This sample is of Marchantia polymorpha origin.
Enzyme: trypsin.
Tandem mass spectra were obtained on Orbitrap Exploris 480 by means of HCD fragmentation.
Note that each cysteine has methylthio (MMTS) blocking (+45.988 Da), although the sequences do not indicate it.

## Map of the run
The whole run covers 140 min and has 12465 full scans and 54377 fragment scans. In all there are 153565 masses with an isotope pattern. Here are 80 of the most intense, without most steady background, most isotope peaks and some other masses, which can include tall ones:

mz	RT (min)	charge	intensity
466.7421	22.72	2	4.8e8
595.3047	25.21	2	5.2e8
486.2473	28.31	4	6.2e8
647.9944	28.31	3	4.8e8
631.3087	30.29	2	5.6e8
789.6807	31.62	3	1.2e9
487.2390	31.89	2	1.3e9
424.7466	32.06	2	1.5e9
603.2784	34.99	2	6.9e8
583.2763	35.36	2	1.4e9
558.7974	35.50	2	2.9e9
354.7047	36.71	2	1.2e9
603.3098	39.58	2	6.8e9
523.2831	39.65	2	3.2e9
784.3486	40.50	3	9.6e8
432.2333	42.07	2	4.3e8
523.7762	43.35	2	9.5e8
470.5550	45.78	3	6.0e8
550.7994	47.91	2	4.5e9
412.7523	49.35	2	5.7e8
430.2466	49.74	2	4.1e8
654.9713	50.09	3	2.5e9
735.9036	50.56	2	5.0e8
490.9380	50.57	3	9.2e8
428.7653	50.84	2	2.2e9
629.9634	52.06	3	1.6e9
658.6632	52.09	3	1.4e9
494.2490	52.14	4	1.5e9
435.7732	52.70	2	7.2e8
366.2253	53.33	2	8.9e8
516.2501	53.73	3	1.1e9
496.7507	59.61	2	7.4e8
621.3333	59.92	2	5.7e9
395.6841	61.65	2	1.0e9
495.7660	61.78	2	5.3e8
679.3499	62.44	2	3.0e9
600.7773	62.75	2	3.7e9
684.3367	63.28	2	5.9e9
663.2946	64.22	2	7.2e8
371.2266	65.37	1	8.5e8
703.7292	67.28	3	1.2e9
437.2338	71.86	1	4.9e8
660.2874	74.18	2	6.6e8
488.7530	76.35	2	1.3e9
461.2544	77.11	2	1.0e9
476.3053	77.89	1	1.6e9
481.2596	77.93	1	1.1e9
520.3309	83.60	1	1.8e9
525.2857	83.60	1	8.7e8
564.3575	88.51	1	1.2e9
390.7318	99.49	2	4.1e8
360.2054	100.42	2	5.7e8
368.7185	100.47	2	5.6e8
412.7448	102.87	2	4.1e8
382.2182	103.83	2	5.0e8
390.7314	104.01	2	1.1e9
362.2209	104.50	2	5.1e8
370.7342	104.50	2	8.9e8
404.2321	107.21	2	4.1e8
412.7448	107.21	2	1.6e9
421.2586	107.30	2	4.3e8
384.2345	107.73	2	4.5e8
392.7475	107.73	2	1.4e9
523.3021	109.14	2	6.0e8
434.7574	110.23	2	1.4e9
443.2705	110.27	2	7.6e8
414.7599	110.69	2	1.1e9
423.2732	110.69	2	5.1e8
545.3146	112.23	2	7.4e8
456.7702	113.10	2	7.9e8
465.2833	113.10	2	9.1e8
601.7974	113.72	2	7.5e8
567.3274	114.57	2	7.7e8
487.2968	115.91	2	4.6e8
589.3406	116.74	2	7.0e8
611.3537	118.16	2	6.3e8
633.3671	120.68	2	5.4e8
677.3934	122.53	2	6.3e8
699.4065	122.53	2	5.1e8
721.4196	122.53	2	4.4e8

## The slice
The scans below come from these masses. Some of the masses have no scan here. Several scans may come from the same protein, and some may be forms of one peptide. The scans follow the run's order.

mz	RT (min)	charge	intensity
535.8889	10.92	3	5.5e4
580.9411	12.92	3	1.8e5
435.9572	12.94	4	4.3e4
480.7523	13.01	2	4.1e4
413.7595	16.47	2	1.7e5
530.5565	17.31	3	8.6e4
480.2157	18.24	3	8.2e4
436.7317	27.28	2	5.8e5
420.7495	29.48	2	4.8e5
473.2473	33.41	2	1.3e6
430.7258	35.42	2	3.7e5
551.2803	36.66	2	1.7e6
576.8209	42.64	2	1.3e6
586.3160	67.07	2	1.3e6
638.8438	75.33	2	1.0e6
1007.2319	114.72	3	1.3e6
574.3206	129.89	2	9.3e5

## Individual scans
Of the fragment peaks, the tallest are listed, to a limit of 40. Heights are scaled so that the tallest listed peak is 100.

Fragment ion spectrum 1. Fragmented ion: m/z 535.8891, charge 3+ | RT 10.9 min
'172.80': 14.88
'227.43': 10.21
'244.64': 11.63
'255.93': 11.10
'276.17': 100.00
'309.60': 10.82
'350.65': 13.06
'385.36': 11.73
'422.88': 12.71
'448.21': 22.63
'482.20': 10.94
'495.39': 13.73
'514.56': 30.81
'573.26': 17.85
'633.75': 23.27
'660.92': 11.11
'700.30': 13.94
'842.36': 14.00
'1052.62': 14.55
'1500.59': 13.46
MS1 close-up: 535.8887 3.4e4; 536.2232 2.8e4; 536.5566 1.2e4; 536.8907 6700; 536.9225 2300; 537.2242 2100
Best hit: RGTEEAM(ox)DHDGDTR (confidence 90%)
Identified fragments:
y2 276.17
y4 448.21
y6 700.30
y6^2 350.65
b5 573.26
b8-64 842.36
prec-64^3 514.56

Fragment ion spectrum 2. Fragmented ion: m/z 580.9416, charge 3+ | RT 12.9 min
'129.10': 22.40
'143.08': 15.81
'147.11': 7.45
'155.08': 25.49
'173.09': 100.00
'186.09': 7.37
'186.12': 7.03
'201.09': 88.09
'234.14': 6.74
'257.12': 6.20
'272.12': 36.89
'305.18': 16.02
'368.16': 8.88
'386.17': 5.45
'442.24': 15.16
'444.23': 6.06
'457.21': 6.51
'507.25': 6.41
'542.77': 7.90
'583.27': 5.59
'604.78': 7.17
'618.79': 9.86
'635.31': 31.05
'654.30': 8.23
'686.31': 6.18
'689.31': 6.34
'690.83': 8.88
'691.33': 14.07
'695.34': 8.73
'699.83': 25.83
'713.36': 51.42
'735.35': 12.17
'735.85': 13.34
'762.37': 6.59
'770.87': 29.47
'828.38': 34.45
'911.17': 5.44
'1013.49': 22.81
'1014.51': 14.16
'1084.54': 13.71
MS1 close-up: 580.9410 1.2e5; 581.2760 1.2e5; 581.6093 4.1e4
Best hit: AEAAEGGAAGKDPSSHASK (confidence 99%)
Identified fragments:
y1 147.11
y2 234.14
y3 305.18
y4 442.24
y7 713.36
y8 828.38
y10 1013.49
y10^2 507.25
y11 1084.54
y11^2 542.77
y14^2 635.31
y15^2 699.83
y16^2 735.35
y17^2 770.87
b2 201.09
b3 272.12
y1-18 129.10
y7-18 695.34
y15-18^2 690.83
a2 173.09
internal AA 143.08
internal GGA 186.09
internal GK 186.12
internal GGAA 257.12
y15-18^2+i 691.33
y16^2+i 735.85

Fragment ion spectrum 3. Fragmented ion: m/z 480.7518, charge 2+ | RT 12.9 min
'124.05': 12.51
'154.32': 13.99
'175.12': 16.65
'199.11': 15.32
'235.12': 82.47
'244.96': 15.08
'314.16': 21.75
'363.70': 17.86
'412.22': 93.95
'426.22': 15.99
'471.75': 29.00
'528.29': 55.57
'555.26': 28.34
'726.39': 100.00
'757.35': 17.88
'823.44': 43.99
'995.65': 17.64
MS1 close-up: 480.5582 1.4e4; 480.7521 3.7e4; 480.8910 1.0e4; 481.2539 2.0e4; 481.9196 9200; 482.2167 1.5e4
Best hit: HPPTPANAR (confidence 98%)
Identified fragments:
y1 175.12
y5 528.29
y7 726.39
y7^2 363.70
y8 823.44
y8^2 412.22
b2 235.12
b3-18 314.16
prec-18^2 471.75
internal PT 199.11

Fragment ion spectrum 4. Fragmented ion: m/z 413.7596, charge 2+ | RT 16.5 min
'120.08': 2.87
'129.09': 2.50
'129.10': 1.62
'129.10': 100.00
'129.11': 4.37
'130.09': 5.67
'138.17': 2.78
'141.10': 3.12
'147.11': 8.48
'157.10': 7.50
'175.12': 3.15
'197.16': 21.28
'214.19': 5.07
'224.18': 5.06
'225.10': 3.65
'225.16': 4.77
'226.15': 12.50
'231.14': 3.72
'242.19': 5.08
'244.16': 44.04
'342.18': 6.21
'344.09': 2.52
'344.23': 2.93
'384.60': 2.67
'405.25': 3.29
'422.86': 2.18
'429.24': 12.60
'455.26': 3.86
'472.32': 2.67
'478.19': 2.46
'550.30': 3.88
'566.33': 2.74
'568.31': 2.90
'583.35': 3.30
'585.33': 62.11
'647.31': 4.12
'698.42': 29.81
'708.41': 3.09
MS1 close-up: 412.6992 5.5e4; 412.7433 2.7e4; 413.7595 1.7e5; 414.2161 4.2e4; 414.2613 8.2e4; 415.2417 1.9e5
Best hit: KIGVGQPK (confidence 99%)
Identified fragments:
y1 147.11
y2 244.16
y4 429.24
y6 585.33
y7 698.42
b2 242.19
b6 583.35
y1-18 129.10
y1-17 130.09
y2-18 226.15
y6-17 568.31
b2-18 224.18
b2-17 225.16
b6-17 566.33
a2 214.19
prec-17^2 405.25
internal GV 157.10
internal GVGQ 342.18

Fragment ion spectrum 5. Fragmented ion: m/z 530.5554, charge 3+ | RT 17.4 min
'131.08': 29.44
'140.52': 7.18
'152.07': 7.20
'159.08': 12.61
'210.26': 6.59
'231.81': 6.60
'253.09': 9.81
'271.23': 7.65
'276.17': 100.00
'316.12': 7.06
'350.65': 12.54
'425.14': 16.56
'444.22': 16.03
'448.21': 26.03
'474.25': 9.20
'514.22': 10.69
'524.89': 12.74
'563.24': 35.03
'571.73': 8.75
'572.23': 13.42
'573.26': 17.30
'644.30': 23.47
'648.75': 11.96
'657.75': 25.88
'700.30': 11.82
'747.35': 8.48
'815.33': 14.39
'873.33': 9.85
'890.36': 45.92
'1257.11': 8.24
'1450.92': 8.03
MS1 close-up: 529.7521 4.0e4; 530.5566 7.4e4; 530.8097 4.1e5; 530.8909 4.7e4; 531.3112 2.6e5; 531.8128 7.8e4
Compared with scan 1, this peptide measures about 16.00 Da lighter. Shared peaks include that scan's b5, y2, y4, y6 and y6^2.
Best hit: RGTEEAMDHDGDTR (confidence 99%)
Identified fragments:
y2 276.17
y4 448.21
y5 563.24
y6 700.30
y6^2 350.65
y7 815.33
b4 444.22
b5 573.26
b6 644.30
b8 890.36
b9^2 514.22
b10^2 571.73
b12^2 657.75
b8-17 873.33
b12-18^2 648.75
internal GT-28 131.08
internal GT 159.08
internal DH 253.09
internal DHDG 425.14

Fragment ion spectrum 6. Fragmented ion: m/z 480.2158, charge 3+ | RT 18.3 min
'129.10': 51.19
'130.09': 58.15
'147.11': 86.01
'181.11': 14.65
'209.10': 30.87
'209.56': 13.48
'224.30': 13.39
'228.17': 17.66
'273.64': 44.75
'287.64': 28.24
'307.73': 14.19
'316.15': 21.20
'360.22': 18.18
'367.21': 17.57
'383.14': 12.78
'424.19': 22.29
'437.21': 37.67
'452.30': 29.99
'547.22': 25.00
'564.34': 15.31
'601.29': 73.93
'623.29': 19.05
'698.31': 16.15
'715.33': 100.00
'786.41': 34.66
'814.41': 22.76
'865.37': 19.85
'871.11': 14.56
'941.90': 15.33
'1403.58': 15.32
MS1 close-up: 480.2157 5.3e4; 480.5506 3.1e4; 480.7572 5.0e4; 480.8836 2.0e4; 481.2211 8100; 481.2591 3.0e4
Best hit: HAIDHGSEMDQAK (confidence 99%)
Identified fragments:
y1 147.11
y8 865.37
b2 209.10
b4 437.21
b5^2 287.64
b6^2 316.15
b8^2 424.19
b10^2 547.22
y1-18 129.10
y1-17 130.09
a2 181.11

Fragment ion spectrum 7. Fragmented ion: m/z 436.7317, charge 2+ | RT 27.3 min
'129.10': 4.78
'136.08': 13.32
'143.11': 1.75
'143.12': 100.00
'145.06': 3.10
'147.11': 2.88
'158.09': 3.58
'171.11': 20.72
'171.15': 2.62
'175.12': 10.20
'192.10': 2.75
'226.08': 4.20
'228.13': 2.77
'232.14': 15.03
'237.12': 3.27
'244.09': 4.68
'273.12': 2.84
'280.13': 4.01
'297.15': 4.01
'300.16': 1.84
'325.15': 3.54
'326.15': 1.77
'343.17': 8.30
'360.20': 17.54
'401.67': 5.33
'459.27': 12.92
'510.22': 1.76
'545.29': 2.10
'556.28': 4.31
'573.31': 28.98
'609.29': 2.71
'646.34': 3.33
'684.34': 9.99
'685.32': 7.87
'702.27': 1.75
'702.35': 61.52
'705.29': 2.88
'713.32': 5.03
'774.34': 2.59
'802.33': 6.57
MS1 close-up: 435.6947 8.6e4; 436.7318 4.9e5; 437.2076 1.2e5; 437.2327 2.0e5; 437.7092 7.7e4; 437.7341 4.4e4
Best hit: GIENVQGR (confidence 99%)
Identified fragments:
y1 175.12
y2 232.14
y3 360.20
y4 459.27
y5 573.31
y6 702.35
b2 171.11
b3 300.16
y1-17 158.09
y3-17 343.17
y5-17 556.28
y6-18 684.34
y6-17 685.32
a2 143.12
internal EN-18 226.08
internal VQ 228.13
internal EN 244.09

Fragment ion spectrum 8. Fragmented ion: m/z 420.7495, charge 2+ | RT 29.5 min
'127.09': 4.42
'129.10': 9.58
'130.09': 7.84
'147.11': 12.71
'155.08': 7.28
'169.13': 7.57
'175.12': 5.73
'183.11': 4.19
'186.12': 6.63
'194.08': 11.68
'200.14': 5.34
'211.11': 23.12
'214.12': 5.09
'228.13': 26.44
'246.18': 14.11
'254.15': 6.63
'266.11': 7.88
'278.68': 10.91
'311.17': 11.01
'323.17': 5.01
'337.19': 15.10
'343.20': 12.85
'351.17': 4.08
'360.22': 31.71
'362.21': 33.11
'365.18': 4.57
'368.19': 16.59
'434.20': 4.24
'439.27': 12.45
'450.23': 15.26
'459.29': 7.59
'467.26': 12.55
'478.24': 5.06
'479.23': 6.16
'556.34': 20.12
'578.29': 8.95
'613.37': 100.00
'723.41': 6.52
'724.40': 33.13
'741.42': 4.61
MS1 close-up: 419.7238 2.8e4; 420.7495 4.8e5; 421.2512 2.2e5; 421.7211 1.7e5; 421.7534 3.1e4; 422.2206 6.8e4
Best hit: VQGPVNVK (confidence 99%)
Identified fragments:
y1 147.11
y2 246.18
y3 360.22
y4 459.29
y5 556.34
y5^2 278.68
y6 613.37
y7 741.42
b2 228.13
y1-18 129.10
y1-17 130.09
y3-17 343.20
y7-17 724.40
b2-17 211.11
b4-17 365.18
b6-17 578.29
a2 200.14
internal GP-28 127.09
internal GP 155.08
internal VN-28 186.12
internal VN 214.12
internal GPV 254.15
internal PVN 311.17
internal GPVN 368.19

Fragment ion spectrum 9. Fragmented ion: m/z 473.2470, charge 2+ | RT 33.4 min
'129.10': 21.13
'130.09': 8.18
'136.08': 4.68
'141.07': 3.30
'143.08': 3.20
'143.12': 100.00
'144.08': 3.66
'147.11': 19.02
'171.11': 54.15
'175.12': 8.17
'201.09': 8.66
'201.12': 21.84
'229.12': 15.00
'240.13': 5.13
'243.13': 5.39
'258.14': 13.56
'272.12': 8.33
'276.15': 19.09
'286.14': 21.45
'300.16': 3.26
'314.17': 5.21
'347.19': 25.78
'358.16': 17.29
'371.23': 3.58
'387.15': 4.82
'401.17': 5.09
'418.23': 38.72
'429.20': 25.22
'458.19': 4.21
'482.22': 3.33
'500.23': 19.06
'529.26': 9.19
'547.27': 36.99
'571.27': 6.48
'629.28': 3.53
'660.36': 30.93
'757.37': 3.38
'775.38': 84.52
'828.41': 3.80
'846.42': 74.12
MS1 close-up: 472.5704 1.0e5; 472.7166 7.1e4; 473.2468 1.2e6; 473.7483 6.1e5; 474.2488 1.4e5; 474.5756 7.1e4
Best hit: VADIEAAEK (confidence 99%)
Identified fragments:
y1 147.11
y2 276.15
y3 347.19
y4 418.23
y5 547.27
y6 660.36
y7 775.38
y8 846.42
b2 171.11
b3 286.14
y1-18 129.10
y1-17 130.09
y5-18 529.26
y7-18 757.37
y8-18 828.41
a2 143.12
a3 258.14
internal AA 143.08
internal EA 201.09
internal DI-28 201.12
internal DI 229.12
internal IE 243.13
internal EAA 272.12
internal ADI 300.16
internal IEA 314.17
internal DIE 358.16
internal EAAE 401.17
internal ADIE 429.20

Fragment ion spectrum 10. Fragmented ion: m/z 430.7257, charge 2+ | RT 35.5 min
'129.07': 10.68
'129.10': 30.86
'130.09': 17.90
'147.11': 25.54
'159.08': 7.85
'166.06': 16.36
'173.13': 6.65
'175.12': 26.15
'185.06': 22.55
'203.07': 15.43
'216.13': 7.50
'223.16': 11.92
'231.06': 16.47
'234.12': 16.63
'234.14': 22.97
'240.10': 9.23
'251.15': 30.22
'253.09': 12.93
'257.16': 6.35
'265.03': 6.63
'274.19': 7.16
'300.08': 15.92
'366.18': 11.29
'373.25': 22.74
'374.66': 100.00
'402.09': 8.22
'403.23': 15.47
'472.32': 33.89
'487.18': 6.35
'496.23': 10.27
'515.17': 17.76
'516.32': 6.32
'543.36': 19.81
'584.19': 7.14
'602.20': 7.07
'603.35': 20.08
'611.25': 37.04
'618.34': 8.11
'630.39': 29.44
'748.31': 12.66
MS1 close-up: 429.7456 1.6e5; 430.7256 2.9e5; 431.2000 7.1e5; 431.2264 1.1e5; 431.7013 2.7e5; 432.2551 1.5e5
Best hit: DDSAVVVR (confidence 98%)
Identified fragments:
y1 175.12
y2 274.19
y3 373.25
y4 472.32
y5 543.36
y6 630.39
b2 231.06
y2-17 257.16
b3-18 300.08
a2 203.07
Probably co-isolated: LHDCLSK (2+), giving y1 147.11, y2 234.14, b2 251.15, b3 366.18, y4 496.23, b4 515.17, y5 611.25, y6 748.31

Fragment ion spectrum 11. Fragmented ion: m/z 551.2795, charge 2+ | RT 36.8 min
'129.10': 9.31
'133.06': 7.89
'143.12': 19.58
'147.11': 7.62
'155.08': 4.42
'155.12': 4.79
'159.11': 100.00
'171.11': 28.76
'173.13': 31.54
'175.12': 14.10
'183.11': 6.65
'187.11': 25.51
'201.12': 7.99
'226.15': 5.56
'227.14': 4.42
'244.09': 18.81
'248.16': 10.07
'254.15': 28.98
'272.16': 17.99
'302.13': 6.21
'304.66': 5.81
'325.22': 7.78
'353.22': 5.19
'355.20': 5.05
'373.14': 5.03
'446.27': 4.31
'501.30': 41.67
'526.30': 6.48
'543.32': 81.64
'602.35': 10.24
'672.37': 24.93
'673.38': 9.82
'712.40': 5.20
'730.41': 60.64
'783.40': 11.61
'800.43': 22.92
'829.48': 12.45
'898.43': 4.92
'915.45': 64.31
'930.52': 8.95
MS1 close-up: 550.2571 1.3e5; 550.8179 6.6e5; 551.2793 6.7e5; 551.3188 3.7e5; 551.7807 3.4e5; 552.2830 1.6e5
Best hit: SVDQEPTGIR (confidence 99%)
Identified fragments:
y1 175.12
y4 446.27
y5 543.32
y6 672.37
y7 800.43
y8 915.45
b2 187.11
b3 302.13
y5-17 526.30
y7-17 783.40
y8-17 898.43
a2 159.11
internal DQ 244.09
internal DQE 373.14
Probably co-isolated: VATVGATPGVTK (2+), giving y1 147.11, b2 171.11, y2 248.16, b3 272.16, y5 501.30, y6 602.35, y8 730.41, y9 829.48, y10 930.52

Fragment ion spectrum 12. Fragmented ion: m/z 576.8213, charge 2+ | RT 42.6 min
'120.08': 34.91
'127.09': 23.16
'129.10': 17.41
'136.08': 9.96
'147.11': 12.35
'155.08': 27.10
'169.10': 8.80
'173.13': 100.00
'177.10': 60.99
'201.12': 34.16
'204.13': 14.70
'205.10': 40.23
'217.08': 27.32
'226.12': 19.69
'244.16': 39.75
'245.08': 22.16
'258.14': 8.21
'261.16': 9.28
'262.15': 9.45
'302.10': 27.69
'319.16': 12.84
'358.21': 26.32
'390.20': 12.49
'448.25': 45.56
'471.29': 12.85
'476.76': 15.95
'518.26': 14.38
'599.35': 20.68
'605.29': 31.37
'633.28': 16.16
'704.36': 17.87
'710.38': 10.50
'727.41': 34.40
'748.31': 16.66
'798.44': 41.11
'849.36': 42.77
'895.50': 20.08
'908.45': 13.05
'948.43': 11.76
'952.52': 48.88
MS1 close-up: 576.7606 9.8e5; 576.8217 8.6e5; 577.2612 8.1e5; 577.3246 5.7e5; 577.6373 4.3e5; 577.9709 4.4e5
Best hit: SLGPAQQINPK (confidence 99%)
Identified fragments:
y1 147.11
y2 244.16
y3 358.21
y4 471.29
y5 599.35
y6 727.41
y7 798.44
y8 895.50
y8^2 448.25
y9 952.52
y9^2 476.76
b2 201.12
b3 258.14
y1-18 129.10
y6-17 710.38
a2 173.13
internal GP-28 127.09
internal GP 155.08
internal PA 169.10
internal GPA 226.12

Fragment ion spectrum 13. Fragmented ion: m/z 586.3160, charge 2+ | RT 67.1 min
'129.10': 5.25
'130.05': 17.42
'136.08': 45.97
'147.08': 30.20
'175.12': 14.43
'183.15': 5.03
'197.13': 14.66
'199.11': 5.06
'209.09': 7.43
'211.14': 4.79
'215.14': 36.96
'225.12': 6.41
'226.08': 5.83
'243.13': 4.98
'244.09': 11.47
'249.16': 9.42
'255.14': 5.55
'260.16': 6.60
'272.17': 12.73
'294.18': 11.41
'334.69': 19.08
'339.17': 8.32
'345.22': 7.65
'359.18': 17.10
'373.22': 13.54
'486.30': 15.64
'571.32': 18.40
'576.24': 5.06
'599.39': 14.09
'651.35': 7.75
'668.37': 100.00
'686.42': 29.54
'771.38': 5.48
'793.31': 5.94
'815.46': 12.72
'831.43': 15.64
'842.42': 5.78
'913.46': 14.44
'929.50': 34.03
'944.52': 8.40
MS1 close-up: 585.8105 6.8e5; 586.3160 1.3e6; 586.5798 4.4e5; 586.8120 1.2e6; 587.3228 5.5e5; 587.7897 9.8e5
Best hit: EINESLLTPR (confidence 99%)
Identified fragments:
y1 175.12
y2 272.17
y3 373.22
y4 486.30
y5 599.39
y6 686.42
y7 815.46
y8 929.50
b2 243.13
y2-17 255.14
b2-18 225.12
b3-18 339.17
a2 215.14

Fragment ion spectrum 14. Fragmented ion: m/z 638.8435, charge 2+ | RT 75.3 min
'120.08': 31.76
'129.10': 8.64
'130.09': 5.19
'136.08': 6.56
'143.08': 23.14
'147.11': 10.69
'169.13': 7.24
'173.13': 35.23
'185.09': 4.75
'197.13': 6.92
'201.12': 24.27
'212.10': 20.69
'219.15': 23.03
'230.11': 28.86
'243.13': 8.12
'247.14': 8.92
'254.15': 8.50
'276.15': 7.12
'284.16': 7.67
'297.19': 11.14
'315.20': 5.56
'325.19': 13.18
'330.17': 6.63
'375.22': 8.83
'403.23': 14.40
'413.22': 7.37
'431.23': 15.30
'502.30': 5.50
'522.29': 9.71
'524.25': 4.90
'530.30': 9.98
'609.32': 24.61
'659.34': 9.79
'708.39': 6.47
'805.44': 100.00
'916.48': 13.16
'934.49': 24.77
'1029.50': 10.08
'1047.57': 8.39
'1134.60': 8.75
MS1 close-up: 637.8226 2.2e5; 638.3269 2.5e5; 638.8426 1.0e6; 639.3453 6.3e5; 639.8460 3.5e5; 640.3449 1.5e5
Best hit: AASLEPVSFVEK (confidence 99%)
Identified fragments:
y1 147.11
y2 276.15
y3 375.22
y4 522.29
y5 609.32
y6 708.39
y7 805.44
y7^2 403.23
y8 934.49
y9 1047.57
y10 1134.60
b2 143.08
b3 230.11
y1-18 129.10
y1-17 130.09
y8-18 916.48
b3-18 212.10
b4-18 325.19
internal PV-28 169.13
internal SL-28 173.13
internal PV 197.13
internal SL 201.12
internal FV-28 219.15
internal LE 243.13
internal FV 247.14
internal PVS 284.16
internal SLE 330.17
internal PVSF 431.23
internal PVSFV 530.30
internal PVSFVE 659.34
immonium F 120.08

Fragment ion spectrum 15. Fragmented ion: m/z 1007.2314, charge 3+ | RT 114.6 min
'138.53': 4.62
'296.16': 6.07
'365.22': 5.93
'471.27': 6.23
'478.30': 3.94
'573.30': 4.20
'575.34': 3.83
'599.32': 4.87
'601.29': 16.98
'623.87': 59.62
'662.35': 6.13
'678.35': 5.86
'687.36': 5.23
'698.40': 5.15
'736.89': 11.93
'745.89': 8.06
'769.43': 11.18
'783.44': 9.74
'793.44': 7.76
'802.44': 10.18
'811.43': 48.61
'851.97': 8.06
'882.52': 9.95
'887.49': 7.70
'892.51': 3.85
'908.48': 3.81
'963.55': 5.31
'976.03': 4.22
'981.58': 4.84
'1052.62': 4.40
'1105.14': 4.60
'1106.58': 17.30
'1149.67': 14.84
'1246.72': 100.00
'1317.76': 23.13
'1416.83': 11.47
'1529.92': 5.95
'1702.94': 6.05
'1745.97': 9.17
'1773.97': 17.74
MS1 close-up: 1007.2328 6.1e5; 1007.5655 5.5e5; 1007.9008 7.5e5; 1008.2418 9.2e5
Best hit: RDESIPLPPTPTSVLVAPPAVLAVQPAGAR (confidence 99%)
Identified fragments:
y5 471.27
y6 599.32
y7 698.40
y8 769.43
y9 882.52
y10 981.58
y11 1052.62
y12 1149.67
y12^2 575.34
y13 1246.72
y13^2 623.87
y14 1317.76
y15 1416.83
y16 1529.92
y23^2 1105.14
b5 601.29
b7 811.43
b8 908.48
b10 1106.58
b14^2 745.89
b15^2 802.44
b16 1702.94
b16^2 851.97
b17 1773.97
b17^2 887.49
b13-18^2 687.36
b14-18^2 736.89
b19-17^2 976.03
a5 573.30
a7 783.44
a17 1745.97
internal PPT 296.16
internal VAPP 365.22
internal PPAVL 478.30

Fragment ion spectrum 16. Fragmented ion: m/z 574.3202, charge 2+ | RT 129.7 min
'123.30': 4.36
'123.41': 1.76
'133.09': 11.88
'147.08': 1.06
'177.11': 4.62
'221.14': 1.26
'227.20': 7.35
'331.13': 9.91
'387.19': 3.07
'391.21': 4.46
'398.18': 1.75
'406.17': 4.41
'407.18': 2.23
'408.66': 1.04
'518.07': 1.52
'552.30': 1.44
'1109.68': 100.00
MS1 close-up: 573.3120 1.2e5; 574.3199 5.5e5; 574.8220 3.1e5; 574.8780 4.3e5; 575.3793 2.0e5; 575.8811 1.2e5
Best hit: unknown

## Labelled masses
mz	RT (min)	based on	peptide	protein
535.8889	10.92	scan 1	RGTEEAM(ox)DHDGDTR	RRM domain-containing protein (A0A176VD18)
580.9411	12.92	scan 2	AEAAEGGAAGKDPSSHASK	RRM domain-containing protein (A0A176VD18)
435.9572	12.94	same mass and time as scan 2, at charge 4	AEAAEGGAAGKDPSSHASK	RRM domain-containing protein (A0A176VD18)
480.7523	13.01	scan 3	HPPTPANAR	RRM domain-containing protein (A0A176VD18)
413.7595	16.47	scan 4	KIGVGQPK	T-complex protein 1 subunit beta (A0A176VTZ8)
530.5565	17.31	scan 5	RGTEEAMDHDGDTR	RRM domain-containing protein (A0A176VD18)
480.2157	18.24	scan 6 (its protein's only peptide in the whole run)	HAIDHGSEMDQAK	Enoyl-CoA hydratase (A0AAF6BNQ1) (rests on one peptide)
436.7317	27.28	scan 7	GIENVQGR	RRM domain-containing protein (A0A176VD18)
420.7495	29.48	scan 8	VQGPVNVK	RRM domain-containing protein (A0A176VD18)
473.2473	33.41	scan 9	VADIEAAEK	T-complex protein 1 subunit beta (A0A176VTZ8)
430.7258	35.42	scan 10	DDSAVVVR	RRM domain-containing protein (A0A176VD18)
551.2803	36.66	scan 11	SVDQEPTGIR	RNA helicase (A0AAF6B7P4)
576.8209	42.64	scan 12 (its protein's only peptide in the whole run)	SLGPAQQINPK	RRM domain-containing protein (A0A176VUG4) (rests on one peptide)
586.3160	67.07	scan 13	EINESLLTPR	magnesium-protoporphyrin IX monomethyl ester (oxidative) cyclase (A0A176WAM2)
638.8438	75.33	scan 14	AASLEPVSFVEK	RNA helicase (A0AAF6B7P4)
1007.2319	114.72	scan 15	RDESIPLPPTPTSVLVAPPAVLAVQPAGAR	Uncharacterized protein (A0A176VYH4)
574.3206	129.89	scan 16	unknown	-

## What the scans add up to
- Scans 1, 2, 3, 5, 7, 8 and 10: 6 peptides of RRM domain-containing protein (AXG93_406s1690, A0A176VD18). These scans cover residues 452-460, 647-665, 929-936, 1041-1062 and 1269-1276 of its 2134 residues.
- Scans 4 and 9: 2 peptides of T-complex protein 1 subunit beta (AXG93_1217s1050, A0A176VTZ8). These scans cover residues 269-276 and 310-318 of its 578 residues.
- Scans 11 and 14: 2 peptides of RNA helicase (Mp_4g08260, A0AAF6B7P4). These scans cover residues 83-94 and 181-190 of its 613 residues.